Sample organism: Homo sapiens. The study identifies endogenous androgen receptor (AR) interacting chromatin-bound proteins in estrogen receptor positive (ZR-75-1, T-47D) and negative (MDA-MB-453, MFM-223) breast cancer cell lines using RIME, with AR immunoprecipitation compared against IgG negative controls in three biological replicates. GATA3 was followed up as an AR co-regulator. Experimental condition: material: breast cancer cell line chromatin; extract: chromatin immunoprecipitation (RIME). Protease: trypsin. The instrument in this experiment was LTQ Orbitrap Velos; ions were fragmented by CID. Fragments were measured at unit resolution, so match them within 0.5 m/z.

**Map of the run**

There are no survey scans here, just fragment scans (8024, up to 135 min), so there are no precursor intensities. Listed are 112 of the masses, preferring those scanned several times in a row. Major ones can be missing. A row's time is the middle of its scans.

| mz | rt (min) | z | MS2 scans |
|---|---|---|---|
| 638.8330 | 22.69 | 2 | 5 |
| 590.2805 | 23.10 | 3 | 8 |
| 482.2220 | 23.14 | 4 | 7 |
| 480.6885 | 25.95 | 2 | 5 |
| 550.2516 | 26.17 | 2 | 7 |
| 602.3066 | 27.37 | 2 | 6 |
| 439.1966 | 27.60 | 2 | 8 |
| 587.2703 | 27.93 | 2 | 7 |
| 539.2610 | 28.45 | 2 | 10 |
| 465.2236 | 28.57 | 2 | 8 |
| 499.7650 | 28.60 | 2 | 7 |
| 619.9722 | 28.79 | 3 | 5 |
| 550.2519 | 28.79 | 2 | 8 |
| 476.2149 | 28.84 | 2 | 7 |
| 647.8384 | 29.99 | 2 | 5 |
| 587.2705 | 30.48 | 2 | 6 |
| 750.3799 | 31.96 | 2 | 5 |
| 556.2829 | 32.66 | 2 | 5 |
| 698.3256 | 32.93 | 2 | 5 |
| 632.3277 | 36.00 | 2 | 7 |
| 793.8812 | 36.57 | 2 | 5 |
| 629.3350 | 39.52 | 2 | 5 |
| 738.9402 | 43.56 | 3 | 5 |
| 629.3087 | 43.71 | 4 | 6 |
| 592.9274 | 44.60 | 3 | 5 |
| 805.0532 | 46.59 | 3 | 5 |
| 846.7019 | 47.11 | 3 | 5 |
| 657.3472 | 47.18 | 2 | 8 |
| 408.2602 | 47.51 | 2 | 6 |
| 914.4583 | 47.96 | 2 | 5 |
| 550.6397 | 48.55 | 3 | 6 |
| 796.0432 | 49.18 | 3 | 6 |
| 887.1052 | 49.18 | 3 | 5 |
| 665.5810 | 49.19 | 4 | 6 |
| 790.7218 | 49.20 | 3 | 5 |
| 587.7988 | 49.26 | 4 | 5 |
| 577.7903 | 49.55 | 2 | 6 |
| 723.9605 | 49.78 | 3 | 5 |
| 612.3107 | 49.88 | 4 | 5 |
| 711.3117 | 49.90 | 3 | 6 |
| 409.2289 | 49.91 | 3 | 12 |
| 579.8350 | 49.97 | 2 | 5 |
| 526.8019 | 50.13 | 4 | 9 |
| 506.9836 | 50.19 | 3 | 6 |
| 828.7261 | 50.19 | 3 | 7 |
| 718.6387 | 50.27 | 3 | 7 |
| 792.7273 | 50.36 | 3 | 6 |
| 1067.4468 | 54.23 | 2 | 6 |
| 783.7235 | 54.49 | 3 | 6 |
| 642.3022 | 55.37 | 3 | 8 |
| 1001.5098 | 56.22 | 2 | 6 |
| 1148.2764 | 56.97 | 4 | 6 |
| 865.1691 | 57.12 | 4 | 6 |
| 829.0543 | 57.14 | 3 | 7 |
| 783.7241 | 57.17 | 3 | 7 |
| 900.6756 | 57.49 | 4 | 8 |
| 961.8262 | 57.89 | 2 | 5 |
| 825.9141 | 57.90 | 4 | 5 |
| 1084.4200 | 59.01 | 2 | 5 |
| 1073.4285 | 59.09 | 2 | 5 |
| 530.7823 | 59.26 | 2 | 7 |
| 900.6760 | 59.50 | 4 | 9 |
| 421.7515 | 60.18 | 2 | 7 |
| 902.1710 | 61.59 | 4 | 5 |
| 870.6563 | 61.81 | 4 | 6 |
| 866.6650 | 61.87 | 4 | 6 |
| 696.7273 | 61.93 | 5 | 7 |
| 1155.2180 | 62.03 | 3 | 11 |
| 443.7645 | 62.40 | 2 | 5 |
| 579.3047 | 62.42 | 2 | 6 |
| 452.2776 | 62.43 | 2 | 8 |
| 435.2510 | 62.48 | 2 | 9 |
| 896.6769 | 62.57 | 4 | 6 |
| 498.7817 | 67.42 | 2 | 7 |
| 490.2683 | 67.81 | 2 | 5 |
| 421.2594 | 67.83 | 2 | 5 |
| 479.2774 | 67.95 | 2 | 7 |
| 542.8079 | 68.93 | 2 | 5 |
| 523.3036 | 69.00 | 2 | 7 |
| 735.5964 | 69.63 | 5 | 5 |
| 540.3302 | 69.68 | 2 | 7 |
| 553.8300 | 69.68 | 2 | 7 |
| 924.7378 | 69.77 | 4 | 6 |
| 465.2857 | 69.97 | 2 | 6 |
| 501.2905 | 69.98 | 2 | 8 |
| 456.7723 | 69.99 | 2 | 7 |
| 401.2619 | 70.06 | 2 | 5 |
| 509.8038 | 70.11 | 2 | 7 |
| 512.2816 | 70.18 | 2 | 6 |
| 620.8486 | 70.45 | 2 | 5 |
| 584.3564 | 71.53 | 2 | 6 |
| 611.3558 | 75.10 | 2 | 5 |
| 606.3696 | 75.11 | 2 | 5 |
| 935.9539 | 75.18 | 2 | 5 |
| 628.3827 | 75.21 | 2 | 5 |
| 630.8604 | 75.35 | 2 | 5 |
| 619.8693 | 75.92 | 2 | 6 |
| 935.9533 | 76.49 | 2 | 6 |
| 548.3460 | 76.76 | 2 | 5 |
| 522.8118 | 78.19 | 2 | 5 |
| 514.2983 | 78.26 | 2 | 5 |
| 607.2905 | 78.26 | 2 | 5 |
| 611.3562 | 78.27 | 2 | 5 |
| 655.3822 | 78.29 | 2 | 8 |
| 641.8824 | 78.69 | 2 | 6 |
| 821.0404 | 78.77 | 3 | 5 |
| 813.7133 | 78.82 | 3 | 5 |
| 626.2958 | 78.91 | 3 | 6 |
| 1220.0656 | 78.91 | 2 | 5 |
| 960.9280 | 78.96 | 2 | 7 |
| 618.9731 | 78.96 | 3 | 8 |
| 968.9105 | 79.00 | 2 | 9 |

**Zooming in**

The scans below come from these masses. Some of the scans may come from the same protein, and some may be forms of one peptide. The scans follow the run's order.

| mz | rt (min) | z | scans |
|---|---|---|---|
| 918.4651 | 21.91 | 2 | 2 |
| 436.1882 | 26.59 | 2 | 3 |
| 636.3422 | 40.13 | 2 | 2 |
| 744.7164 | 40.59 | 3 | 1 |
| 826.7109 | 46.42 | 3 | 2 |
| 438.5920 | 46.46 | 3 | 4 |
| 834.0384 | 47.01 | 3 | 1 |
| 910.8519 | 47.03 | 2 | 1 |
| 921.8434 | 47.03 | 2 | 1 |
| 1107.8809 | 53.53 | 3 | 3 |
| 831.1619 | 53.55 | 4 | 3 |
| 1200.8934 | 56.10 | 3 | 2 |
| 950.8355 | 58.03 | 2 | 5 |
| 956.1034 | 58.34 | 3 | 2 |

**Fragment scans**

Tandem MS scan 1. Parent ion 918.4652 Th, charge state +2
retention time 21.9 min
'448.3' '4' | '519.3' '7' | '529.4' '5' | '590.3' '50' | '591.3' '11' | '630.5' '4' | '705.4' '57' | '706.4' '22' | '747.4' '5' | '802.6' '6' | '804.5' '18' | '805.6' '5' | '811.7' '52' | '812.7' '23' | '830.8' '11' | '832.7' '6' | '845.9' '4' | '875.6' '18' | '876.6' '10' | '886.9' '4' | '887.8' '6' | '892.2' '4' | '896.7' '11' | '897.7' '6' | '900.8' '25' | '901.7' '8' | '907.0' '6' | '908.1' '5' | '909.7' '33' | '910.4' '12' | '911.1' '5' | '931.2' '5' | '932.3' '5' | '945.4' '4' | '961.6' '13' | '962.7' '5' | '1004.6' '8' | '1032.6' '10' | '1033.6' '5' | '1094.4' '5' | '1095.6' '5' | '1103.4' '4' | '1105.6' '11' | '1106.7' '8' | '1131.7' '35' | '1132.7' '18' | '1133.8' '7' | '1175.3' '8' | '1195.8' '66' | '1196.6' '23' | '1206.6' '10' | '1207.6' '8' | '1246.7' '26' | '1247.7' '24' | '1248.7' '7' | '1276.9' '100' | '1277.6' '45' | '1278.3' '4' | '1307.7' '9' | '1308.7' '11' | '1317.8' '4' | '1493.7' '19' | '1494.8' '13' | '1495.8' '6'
Peak identities: 448.3: y4, 519.3: y5, 590.3: y6, 705.4: y7, 804.5: y8, 875.6: y9, 1004.6: y10, 1105.6: y11, 1206.6: y12, 1307.7: y13, 1493.7: y15, 747.4: y15²⁺, 811.7: y16²⁺, 529.4: b5, 630.5: b6, 961.6: b9, 1032.6: b10, 1131.7: b11, 1246.7: b12, 1317.8: b13, 909.7: p-H2O²⁺, 591.3: y6 isotope, 706.4: y7 isotope, 805.6: y8 isotope, 876.6: y9 isotope, 962.7: b9 isotope, 1033.6: b10 isotope, 1106.7: y11 isotope, 1132.7: b11 isotope, 1207.6: y12 isotope, 1247.7: b12 isotope, 1494.8: y15 isotope
Proposed sequence: TLKGETTTEAVDAATAEK
Conf.: 99%
Also possible: -
Protein: Immunoglobulin G-binding protein G (spg, P06654, Streptococcus sp.), a common contaminant

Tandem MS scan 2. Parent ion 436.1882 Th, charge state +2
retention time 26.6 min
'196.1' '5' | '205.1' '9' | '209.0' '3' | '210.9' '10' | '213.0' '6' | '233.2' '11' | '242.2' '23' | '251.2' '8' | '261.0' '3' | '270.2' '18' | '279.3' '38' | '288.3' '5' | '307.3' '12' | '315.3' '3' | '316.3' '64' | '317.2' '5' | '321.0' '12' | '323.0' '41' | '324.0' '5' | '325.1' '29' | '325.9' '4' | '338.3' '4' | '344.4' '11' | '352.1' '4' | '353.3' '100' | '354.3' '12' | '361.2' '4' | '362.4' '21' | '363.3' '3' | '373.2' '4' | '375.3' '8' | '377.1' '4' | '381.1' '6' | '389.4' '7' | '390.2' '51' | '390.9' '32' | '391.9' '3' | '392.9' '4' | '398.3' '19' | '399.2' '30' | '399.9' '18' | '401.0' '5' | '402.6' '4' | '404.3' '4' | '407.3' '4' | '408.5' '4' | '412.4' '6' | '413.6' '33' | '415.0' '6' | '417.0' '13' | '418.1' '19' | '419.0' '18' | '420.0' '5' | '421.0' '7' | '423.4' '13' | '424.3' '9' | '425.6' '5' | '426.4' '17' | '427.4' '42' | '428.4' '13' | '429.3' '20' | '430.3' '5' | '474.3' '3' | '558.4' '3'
Peak identities: none made
Proposed sequence: not identified

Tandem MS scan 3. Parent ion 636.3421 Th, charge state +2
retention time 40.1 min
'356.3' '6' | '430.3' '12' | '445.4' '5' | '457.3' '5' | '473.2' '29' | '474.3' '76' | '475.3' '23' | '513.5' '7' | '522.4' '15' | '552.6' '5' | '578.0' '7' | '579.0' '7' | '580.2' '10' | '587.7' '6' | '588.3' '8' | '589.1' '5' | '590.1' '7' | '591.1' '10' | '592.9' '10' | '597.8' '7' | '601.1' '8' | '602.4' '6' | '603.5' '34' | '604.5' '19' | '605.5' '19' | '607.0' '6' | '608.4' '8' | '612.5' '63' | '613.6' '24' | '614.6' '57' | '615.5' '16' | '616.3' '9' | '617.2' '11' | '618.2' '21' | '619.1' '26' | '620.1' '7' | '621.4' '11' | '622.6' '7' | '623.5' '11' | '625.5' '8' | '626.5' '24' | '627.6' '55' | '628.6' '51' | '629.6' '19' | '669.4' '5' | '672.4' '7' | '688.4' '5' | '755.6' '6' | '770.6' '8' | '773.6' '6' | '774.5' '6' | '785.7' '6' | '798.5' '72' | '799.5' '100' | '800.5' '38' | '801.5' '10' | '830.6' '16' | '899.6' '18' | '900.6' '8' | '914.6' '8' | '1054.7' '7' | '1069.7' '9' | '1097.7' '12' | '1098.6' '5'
Peak identities: 474.3: y4, 799.5: y7, 473.2: b5, 798.5: b8, 899.6: b9, 1097.7: b11, 356.3: y3-NH3, 457.3: y4-NH3, 669.4: y6-NH3, 445.4: a5, 627.6: p-H2O²⁺, 475.3: y4 isotope, 800.5: y7 isotope, 900.6: b9 isotope, 1098.6: b11 isotope
Proposed sequence: NGPGM(ox)LVLTPTR
Conf.: 90%
Also possible: -
Protein: Probable ATP-dependent RNA helicase DDX53 (DDX53, Q86TM3)

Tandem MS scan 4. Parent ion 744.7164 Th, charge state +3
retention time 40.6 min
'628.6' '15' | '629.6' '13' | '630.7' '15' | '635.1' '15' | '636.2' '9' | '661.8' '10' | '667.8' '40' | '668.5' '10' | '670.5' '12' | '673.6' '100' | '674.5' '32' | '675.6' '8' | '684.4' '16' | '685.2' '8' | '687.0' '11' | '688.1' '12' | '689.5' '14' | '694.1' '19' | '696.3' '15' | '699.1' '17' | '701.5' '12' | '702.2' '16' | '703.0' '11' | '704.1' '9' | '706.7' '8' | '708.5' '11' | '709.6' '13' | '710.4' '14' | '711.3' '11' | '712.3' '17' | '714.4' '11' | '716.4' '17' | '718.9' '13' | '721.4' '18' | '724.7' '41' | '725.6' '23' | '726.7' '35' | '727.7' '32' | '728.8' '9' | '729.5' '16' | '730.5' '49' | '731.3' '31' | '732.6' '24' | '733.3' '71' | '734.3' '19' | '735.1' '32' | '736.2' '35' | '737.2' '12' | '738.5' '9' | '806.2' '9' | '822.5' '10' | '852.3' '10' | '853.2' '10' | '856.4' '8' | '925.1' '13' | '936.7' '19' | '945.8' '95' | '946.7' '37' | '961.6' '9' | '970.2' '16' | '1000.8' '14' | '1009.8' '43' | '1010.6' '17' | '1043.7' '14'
Peak identities: 721.4: y6, 822.5: y7, 945.8: y18²⁺, 1009.8: y19²⁺, 673.6: y19³⁺, 670.5: b13²⁺, 970.2: b19²⁺, 1043.7: b20²⁺
Proposed sequence: TLKGETTTEAVDAATAEKVFK with a sodium ion in place of a proton (+21.982 Da); the site is not settled
Conf.: 90%
Also possible: -
Protein: Immunoglobulin G-binding protein G (spg, P06654, Streptococcus sp.), a common contaminant

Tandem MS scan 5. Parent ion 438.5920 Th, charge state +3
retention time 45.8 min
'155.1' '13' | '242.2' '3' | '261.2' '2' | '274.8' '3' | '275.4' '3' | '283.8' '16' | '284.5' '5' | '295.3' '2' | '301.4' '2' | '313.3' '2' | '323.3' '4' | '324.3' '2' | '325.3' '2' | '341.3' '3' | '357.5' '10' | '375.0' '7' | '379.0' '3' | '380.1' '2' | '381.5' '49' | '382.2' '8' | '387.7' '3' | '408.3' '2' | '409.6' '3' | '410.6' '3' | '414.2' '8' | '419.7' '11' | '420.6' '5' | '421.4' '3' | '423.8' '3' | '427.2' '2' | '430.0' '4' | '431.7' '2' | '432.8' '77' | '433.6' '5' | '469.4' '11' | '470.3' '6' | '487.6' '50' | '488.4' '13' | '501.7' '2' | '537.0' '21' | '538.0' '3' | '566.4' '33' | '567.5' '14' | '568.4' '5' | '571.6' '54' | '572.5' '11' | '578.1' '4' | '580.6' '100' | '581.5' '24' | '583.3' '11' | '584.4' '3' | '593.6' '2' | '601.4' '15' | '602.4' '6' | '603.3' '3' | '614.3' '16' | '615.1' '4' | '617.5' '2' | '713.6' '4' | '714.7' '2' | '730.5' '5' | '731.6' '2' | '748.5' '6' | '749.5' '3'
Peak identities: 601.4: y5, 487.6: y9²⁺, 537.0: y10²⁺, 593.6: y11²⁺, 242.2: b2, 341.3: b3, 713.6: b7, 357.5: b7²⁺, 313.3: a3, 583.3: y5-H2O or b6-NH3, 432.8: p-H2O³⁺, 602.4: y5 isotope, 714.7: b7 isotope
Proposed sequence: KLVAMGIPESLR
Conf.: 90%
Also possible: -
Protein: TBC1 domain family member 8 (TBC1D8, O95759)

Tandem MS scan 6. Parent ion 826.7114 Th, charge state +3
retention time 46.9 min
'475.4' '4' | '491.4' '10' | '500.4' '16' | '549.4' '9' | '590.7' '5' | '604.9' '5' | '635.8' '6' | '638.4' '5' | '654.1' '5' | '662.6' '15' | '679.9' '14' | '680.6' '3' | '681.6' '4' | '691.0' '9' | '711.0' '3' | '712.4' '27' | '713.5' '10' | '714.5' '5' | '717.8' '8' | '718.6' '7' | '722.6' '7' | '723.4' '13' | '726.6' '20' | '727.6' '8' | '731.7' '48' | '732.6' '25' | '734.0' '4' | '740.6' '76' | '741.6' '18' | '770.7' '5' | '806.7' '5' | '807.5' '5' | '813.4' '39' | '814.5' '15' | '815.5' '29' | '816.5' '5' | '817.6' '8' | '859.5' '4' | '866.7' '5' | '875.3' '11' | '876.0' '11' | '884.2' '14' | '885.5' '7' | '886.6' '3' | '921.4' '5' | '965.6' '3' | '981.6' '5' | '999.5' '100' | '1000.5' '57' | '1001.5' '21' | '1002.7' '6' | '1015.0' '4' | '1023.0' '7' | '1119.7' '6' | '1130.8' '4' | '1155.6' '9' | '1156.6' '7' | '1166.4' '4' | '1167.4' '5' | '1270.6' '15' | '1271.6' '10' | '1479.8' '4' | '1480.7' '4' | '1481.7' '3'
Peak identities: 549.4: y5, 712.4: y6, 813.4: y7, 999.5: y8, 500.4: y8²⁺, 1155.6: y10, 1270.6: y11, 635.8: y11²⁺, 885.5: y16²⁺, 1130.8: y20²⁺, 475.4: b4, 638.4: b5, 604.9: b11²⁺, 662.6: b12²⁺, 691.0: b13²⁺, 1479.8: b14, 740.6: b14²⁺, 884.2: b16²⁺, 965.6: b17²⁺, 1023.0: b18²⁺, 981.6: y8-H2O, 731.7: b14-H2O²⁺, 713.5: y6 isotope, 814.5: y7 isotope, 1000.5: y8 isotope, 1156.6: y10 isotope, 1271.6: y11 isotope, 1480.7: b14 isotope
Proposed sequence: AFKQYANDNGVDGVWTYDDATK
Conf.: 99%
Also possible: -
Protein: Immunoglobulin G-binding protein G (spg, P06654, Streptococcus sp.), a common contaminant

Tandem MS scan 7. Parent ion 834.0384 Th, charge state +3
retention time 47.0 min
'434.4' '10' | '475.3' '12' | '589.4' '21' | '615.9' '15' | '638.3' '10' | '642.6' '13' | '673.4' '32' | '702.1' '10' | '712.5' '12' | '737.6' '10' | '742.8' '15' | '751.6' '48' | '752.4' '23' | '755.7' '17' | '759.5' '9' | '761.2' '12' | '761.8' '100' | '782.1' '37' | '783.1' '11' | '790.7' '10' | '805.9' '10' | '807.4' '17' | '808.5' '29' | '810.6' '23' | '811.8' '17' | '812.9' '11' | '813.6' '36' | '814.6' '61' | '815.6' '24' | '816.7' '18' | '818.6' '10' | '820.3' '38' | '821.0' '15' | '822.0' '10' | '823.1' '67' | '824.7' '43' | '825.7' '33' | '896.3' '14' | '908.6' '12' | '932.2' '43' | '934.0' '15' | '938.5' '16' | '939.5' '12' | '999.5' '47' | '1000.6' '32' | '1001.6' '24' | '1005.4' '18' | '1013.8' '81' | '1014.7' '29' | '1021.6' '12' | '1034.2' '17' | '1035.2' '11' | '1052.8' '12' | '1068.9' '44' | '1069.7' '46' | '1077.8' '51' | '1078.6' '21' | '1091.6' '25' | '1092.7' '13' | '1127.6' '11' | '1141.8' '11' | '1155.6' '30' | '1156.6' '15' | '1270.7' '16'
Peak identities: none made
Proposed sequence: no peptide assigned

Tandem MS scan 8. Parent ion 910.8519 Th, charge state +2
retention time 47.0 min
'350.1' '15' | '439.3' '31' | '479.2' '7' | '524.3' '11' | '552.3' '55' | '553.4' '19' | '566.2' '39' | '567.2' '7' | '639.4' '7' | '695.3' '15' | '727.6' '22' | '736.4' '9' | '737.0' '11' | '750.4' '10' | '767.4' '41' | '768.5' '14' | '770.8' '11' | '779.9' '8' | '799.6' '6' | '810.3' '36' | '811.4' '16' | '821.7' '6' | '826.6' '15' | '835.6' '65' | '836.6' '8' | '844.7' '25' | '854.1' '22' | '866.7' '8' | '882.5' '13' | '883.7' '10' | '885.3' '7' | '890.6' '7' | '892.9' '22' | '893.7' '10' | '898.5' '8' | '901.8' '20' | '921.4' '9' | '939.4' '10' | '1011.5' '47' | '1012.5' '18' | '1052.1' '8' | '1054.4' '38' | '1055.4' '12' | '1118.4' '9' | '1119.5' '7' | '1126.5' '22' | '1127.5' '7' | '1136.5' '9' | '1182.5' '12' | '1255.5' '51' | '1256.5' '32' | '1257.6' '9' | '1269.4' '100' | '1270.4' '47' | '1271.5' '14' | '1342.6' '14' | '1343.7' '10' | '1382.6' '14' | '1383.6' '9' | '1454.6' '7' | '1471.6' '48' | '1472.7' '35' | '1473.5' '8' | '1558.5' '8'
Peak identities: 350.1: y3, 479.2: y4, 566.2: y5, 695.3: y6, 810.3: y7, 939.4: y8, 1054.4: y9, 1182.5: y10, 1269.4: y11, 1382.6: y12, 439.3: b3, 552.3: b4, 639.4: b5, 767.4: b6, 882.5: b7, 1011.5: b8, 1126.5: b9, 1255.5: b10, 1342.6: b11, 1471.6: b12, 1558.5: b13, 921.4: y8-H2O, 750.4: b6-NH3, 1454.6: b12-NH3, 524.3: a4, 901.8: p-H2O²⁺, 553.4: b4 isotope, 567.2: y5 isotope, 768.5: b6 isotope, 811.4: y7 isotope, 1012.5: b8 isotope, 1055.4: y9 isotope, 1127.5: b9 isotope, 1256.5: b10 isotope, 1270.4: y11 isotope, 1343.7: b11 isotope, 1383.6: y12 isotope, 1472.7: b12 isotope
Proposed sequence: YFQISQDEDESESED
Conf.: 99%
Also possible: -
Protein: Ribosomal protein eL22-like (RPL22L1, Q6P5R6)

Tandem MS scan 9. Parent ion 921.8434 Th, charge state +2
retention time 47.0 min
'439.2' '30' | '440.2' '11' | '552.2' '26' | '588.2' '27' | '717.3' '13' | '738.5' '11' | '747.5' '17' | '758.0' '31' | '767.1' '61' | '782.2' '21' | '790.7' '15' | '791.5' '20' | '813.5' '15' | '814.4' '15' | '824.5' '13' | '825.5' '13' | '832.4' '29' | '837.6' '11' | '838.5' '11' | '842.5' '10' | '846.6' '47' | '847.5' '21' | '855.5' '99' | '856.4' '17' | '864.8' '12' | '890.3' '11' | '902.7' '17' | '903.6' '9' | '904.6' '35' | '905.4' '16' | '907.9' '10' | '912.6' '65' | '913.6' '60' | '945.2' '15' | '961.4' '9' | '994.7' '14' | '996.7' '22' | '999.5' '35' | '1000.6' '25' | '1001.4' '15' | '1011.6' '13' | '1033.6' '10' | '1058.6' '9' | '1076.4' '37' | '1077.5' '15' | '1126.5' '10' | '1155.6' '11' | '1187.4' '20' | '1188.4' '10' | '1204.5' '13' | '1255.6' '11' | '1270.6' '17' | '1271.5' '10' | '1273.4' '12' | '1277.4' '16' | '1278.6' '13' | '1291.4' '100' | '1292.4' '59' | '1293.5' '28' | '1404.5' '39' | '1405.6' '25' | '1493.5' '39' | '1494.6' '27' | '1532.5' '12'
Against scan 8, the neutral mass is about 21.98 Da heavier. The peaks in common include scan 8's b3, b4, b6, b8, b9 and b10. Shifted by that mass: that scan's b12 to 1493.5, y5 to 588.2, y6 to 717.3, y7 to 832.4, y8 to 961.4.
Peak identities: 588.2: y5, 717.3: y6, 832.4: y7, 961.4: y8, 1076.4: y9, 1204.5: y10, 1291.4: y11, 1404.5: y12, 1532.5: y13, 439.2: b3, 552.2: b4, 767.1: b6, 1011.6: b8, 1126.5: b9, 1255.6: b10, 1493.5: b12, 1187.4: y10-NH3, 1273.4: y11-H2O, 912.6: p-H2O²⁺, 440.2: b3 isotope, 1077.5: y9 isotope, 1188.4: y10-NH3 isotope, 1292.4: y11 isotope, 1405.6: y12 isotope, 1494.6: b12 isotope
Proposed sequence: YFQISQDEDESESED, carrying a sodium ion in place of a proton (+21.982 Da) at an undetermined site
Conf.: 90%
Also possible: -
Protein: Ribosomal protein eL22-like (RPL22L1, Q6P5R6)

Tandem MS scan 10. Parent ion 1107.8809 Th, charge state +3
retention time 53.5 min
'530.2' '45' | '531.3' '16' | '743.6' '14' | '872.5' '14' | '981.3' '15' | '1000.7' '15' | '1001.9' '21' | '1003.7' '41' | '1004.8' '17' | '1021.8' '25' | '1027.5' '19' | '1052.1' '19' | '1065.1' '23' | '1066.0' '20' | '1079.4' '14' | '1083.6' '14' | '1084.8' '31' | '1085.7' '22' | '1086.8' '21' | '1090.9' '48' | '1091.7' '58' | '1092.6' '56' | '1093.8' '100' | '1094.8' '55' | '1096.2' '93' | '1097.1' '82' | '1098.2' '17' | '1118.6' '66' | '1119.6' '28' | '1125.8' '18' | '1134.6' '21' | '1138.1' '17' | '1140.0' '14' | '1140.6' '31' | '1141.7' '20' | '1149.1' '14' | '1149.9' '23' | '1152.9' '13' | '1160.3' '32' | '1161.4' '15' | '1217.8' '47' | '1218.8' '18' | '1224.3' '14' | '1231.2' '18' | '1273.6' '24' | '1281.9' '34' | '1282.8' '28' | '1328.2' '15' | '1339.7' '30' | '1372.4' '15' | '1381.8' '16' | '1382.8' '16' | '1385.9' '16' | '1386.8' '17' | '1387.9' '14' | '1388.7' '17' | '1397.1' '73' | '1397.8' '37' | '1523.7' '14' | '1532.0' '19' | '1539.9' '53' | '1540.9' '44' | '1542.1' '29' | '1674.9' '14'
Peak identities: none made
Proposed sequence: unidentified

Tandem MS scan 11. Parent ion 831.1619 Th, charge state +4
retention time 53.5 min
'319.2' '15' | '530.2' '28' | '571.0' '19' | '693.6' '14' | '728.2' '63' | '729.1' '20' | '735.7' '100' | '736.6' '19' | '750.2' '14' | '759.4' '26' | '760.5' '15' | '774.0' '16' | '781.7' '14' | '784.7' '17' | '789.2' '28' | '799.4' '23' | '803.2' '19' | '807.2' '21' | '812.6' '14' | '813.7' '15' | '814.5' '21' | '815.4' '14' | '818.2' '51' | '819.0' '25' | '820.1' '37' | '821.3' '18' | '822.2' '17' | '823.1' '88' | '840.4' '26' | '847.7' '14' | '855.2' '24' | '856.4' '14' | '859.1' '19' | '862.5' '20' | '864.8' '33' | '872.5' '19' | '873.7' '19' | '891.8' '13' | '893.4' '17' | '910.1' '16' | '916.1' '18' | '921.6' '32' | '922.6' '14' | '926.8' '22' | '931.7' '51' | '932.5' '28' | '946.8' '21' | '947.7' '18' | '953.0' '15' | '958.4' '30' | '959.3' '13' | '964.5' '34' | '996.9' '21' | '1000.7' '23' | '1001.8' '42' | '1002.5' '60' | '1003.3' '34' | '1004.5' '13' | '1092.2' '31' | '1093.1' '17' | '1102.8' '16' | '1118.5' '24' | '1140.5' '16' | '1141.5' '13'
Peak identities: none made
Proposed sequence: no peptide assigned

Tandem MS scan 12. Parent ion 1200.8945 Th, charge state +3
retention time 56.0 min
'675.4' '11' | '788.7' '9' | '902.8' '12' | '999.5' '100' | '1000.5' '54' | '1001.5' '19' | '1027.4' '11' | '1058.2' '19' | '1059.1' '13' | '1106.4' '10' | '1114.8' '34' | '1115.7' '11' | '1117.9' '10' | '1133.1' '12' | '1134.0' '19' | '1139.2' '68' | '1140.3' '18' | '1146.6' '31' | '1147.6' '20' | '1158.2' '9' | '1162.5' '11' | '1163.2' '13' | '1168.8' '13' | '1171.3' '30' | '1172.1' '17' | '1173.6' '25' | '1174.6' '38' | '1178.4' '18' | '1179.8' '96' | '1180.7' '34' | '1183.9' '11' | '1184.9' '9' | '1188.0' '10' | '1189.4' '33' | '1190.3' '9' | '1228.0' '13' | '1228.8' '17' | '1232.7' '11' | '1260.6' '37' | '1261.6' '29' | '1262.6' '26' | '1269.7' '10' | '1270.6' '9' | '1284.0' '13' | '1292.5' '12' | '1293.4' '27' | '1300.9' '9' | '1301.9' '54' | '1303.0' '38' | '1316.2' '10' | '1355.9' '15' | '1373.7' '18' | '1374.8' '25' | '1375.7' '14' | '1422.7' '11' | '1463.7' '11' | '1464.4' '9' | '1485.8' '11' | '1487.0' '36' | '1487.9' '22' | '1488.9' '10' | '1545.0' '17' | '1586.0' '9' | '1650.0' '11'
Peak identities: 675.4: y5, 999.5: y8, 1260.6: y10, 1373.7: y11, 1292.5: y21²⁺, 1422.7: y23²⁺, 1487.0: y24²⁺, 1139.2: y28³⁺, 1058.2: b18²⁺, 1114.8: b19²⁺, 1171.3: b20²⁺, 1301.9: b22²⁺, 1463.7: b25²⁺, 1650.0: b28²⁺, 1146.6: y9 or b10, 1000.5: y8 isotope
Proposed sequence: ADAQQN(deam)KFNKDQQSAFYEILNM(ox)PNLNEEQR
Conf.: 35%
Also possible: ADAQ(deam)QNKFNKDQQSAFYEILNM(ox)PNLNEEQR (15%); ADAQQ(deam)NKFNKDQQSAFYEILNM(ox)PNLNEEQR (15%); ADAQQNKFN(deam)KDQQSAFYEILNM(ox)PNLNEEQR (10%)
The fragments leave the site open.
Protein: Immunoglobulin G-binding protein A (spa, P38507, Staphylococcus aureus), a common contaminant, if the peptide is right

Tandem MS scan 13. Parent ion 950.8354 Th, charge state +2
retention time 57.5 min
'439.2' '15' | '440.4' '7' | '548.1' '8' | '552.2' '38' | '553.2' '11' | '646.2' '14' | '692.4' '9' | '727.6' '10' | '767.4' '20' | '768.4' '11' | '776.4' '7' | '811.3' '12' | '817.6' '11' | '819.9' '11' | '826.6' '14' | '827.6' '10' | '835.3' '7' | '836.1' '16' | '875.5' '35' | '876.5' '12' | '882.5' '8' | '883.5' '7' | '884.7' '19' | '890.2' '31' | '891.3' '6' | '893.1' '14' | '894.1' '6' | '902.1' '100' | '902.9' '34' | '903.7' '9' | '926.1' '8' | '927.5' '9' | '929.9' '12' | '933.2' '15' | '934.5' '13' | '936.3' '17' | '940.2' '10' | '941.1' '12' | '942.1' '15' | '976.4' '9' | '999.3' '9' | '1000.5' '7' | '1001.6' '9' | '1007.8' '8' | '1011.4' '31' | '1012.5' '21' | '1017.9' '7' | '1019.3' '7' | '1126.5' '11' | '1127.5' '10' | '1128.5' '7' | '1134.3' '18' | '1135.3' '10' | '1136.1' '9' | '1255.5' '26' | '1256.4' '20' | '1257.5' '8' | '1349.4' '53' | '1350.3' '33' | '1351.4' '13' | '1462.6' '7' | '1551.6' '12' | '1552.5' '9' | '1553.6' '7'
Against scan 8, this peptide measures about 79.97 Da heavier. The peaks in common include scan 8's b3, b4, b6, b7, b8, b9 and b10. Moved by the same mass: scan 8's b12 to 1551.6, y5 to 646.2, y7 to 890.2, y8 to 1019.3, y9 to 1134.3.
Peak identities: 646.2: y5, 890.2: y7, 1019.3: y8, 1134.3: y9, 1349.4: y11, 1462.6: y12, 439.2: b3, 552.2: b4, 767.4: b6, 882.5: b7, 1011.4: b8, 1126.5: b9, 1255.5: b10, 1551.6: b12, 548.1: y5-H3PO4, 902.1: p-H3PO4²⁺, 942.1: p-H2O²⁺, 553.2: b4 isotope, 768.4: b6 isotope, 891.3: y7 isotope, 1012.5: b8 isotope, 1127.5: b9 isotope, 1135.3: y9 isotope, 1256.4: b10 isotope, 1350.3: y11 isotope, 1552.5: b12 isotope
Proposed sequence: YFQISQDEDES(ph)ESED
Conf.: 95%
Also possible: -
Protein: Ribosomal protein eL22-like (RPL22L1, Q6P5R6)

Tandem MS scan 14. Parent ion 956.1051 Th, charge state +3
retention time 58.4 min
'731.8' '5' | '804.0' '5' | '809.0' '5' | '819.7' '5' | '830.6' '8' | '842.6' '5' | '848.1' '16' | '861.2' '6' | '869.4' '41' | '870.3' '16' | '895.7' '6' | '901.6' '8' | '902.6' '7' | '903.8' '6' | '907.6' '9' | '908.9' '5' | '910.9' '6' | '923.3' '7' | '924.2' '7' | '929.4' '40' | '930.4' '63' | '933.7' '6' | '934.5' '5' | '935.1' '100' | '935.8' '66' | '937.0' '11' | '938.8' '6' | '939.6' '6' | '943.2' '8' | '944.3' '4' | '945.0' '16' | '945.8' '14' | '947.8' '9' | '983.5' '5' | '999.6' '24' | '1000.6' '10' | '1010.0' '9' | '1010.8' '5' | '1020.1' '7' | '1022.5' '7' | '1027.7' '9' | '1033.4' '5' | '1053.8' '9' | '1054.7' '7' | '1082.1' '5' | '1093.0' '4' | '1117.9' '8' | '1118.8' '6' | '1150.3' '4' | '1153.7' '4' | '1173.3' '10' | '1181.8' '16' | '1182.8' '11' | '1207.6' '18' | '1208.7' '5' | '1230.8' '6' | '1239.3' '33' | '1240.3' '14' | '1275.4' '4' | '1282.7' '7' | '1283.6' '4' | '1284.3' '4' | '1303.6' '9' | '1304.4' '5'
Peak identities: 999.6: y8, 1010.0: y16²⁺, 1053.8: y17²⁺, 1117.9: y18²⁺, 1181.8: y19²⁺, 1239.3: y20²⁺, 869.4: y21³⁺, 1000.6: y8 isotope
Proposed sequence: FNKDQQSAFYEILNM(ox)PNLNEEQR with a sodium ion in place of a proton (+21.982 Da); the site is not settled
Conf.: 90%
Also possible: -
Protein: Immunoglobulin G-binding protein A (spa, P38507, Staphylococcus aureus), a common contaminant

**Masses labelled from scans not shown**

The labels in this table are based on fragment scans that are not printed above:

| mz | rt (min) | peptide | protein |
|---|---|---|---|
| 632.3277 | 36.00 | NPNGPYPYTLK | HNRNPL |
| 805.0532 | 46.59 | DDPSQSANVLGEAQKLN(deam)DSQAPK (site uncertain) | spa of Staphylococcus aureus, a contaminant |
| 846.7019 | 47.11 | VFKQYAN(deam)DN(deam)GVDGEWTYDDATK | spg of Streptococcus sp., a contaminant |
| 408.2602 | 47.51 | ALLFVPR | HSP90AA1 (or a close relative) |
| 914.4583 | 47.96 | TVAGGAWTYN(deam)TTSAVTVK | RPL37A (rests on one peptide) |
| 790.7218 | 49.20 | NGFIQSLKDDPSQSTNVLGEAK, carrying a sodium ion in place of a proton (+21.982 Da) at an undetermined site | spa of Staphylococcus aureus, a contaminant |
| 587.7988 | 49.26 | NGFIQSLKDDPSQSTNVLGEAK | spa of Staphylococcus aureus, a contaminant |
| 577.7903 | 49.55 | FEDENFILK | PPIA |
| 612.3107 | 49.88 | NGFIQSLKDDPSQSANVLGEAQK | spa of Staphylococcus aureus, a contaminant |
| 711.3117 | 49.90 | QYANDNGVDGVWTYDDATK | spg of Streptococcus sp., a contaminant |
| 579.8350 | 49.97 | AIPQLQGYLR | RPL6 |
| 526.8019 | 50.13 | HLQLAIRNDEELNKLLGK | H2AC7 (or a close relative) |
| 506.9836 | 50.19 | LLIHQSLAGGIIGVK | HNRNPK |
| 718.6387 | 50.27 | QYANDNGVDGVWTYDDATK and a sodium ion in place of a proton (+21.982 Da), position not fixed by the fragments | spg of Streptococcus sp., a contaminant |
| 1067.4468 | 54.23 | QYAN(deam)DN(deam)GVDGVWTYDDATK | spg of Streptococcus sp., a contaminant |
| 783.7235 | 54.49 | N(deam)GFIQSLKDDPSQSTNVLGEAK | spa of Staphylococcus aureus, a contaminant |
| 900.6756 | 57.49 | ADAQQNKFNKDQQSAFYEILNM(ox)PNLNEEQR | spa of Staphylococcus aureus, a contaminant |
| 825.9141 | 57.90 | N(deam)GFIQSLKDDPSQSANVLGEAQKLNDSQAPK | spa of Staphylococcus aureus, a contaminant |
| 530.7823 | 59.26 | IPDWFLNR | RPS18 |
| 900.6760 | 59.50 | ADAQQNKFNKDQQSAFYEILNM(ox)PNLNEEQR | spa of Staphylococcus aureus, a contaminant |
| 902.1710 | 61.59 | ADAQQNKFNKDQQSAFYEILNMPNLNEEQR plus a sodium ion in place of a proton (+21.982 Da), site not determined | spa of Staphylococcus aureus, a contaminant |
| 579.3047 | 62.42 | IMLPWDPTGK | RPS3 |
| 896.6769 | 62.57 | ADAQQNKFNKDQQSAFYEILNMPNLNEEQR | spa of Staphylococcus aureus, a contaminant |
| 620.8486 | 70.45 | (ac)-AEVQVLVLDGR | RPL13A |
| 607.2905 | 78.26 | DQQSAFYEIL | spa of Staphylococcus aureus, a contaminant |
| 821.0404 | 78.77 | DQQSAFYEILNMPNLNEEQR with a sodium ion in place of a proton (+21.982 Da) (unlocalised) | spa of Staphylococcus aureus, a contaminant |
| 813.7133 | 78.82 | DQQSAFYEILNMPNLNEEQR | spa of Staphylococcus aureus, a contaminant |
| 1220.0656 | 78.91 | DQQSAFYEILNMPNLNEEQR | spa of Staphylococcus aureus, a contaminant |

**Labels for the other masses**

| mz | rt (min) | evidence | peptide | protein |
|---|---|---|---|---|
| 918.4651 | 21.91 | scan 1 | TLKGETTTEAVDAATAEK | spg of Streptococcus sp., a contaminant |
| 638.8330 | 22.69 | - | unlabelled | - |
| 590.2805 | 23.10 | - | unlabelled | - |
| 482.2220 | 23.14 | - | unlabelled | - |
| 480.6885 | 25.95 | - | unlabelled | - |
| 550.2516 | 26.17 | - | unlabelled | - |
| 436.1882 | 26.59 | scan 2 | unlabelled | - |
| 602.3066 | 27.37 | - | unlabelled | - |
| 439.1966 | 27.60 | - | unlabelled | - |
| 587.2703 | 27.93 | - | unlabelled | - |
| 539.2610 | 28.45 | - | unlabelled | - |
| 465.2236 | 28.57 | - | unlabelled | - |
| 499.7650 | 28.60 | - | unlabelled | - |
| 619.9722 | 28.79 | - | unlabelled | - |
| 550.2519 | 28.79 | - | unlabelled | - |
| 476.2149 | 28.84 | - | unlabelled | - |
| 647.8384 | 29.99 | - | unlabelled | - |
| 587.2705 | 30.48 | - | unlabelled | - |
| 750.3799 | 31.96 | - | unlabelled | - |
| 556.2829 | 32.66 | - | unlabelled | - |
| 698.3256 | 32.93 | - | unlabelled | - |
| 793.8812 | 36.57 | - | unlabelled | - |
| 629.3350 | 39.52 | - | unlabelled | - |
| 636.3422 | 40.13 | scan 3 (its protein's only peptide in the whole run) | NGPGM(ox)LVLTPTR | DDX53 (rests on one peptide) |
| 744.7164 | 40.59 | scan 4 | TLKGETTTEAVDAATAEKVFK and a sodium ion in place of a proton (+21.982 Da), position not fixed by the fragments | spg of Streptococcus sp., a contaminant |
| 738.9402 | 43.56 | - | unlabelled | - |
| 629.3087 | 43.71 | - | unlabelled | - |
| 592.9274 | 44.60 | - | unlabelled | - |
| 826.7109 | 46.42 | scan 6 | AFKQYANDNGVDGVWTYDDATK | spg of Streptococcus sp., a contaminant |
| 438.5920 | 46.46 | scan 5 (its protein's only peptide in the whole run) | KLVAMGIPESLR | TBC1D8 (rests on one peptide) |
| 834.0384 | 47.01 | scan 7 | unlabelled | - |
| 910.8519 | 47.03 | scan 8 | YFQISQDEDESESED | RPL22L1 |
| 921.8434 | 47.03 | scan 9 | YFQISQDEDESESED with a sodium ion in place of a proton (+21.982 Da); the site is not settled | RPL22L1 |
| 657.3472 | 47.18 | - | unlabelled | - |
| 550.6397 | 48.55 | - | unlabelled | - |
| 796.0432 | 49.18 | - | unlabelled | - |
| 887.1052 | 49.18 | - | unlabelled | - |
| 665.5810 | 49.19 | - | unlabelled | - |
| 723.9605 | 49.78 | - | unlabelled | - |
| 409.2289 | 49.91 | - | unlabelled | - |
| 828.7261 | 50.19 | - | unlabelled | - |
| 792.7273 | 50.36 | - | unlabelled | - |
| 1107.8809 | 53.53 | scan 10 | unlabelled | - |
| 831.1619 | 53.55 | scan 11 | unlabelled | - |
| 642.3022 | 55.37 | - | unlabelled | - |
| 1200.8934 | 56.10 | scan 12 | ADAQQN(deam)KFNKDQQSAFYEILNM(ox)PNLNEEQR (only a guess) | spa of Staphylococcus aureus, a contaminant, if the peptide is right |
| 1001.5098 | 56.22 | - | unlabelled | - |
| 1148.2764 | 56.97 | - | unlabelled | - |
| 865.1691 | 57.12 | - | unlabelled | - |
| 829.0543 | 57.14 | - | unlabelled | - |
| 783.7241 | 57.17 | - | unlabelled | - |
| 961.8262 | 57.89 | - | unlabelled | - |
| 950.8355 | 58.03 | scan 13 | YFQISQDEDES(ph)ESED | RPL22L1 |
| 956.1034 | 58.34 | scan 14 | FNKDQQSAFYEILNM(ox)PNLNEEQR plus a sodium ion in place of a proton (+21.982 Da), site not determined | spa of Staphylococcus aureus, a contaminant |
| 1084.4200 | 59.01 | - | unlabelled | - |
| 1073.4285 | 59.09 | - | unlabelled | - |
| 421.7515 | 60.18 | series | probably a PEG-type polymer or detergent, one of a series with steps of C2H4O | - |
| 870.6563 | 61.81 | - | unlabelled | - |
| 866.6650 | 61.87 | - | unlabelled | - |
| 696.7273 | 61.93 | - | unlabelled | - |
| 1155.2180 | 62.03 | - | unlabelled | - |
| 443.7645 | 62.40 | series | probably a PEG-type polymer or detergent, one of a series with steps of C2H4O | - |
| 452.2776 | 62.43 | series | probably a PEG-type polymer or detergent, one of a series with steps of C2H4O | - |
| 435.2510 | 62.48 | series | probably a PEG-type polymer or detergent, one of a series with steps of C2H4O | - |
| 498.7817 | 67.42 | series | probably a PEG-type polymer or detergent, one of a series with steps of C2H4O | - |
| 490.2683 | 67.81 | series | probably a PEG-type polymer or detergent, one of a series with steps of C2H4O | - |
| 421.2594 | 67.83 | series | probably a PEG-type polymer or detergent, one of a series with steps of C2H4O | - |
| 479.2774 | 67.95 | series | probably a PEG-type polymer or detergent, one of a series with steps of C2H4O | - |
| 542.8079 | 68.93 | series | probably a PEG-type polymer or detergent, one of a series with steps of C2H4O | - |
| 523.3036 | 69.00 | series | probably a PEG-type polymer or detergent, one of a series with steps of C2H4O | - |
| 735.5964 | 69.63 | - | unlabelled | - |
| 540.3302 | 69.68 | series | probably a PEG-type polymer or detergent, one of a series with steps of C2H4O | - |
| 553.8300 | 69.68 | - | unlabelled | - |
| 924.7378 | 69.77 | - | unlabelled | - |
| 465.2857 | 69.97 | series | probably a PEG-type polymer or detergent, one of a series with steps of C2H4O | - |
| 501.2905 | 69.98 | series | probably a PEG-type polymer or detergent, one of a series with steps of C2H4O | - |
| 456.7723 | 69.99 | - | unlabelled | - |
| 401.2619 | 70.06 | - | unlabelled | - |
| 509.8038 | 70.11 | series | probably a PEG-type polymer or detergent, one of a series with steps of C2H4O | - |
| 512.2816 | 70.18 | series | probably a PEG-type polymer or detergent, one of a series with steps of C2H4O | - |
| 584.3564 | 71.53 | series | probably a PEG-type polymer or detergent, one of a series with steps of C2H4O | - |
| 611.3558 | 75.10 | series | probably a PEG-type polymer or detergent, one of a series with steps of C2H4O | - |
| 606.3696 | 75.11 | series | probably a PEG-type polymer or detergent, one of a series with steps of C2H4O | - |
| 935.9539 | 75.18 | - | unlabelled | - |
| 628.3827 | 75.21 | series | probably a PEG-type polymer or detergent, one of a series with steps of C2H4O | - |
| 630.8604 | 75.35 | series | probably a PEG-type polymer or detergent, one of a series with steps of C2H4O | - |
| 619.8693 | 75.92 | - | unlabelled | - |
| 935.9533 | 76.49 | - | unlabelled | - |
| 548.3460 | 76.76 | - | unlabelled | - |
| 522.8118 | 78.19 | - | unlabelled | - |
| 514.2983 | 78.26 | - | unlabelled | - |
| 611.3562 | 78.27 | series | probably a PEG-type polymer or detergent, one of a series with steps of C2H4O | - |
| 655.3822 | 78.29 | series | probably a PEG-type polymer or detergent, one of a series with steps of C2H4O | - |
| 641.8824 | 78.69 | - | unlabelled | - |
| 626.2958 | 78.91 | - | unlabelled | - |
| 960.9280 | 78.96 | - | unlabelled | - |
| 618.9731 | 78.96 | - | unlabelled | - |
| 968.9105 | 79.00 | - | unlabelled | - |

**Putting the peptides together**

- Scans 1, 4 and 6: 3 peptides of Immunoglobulin G-binding protein G (spg, P06654, Streptococcus sp.), a common contaminant. These scans cover residues 237-257 and 325-346 of its 448 residues.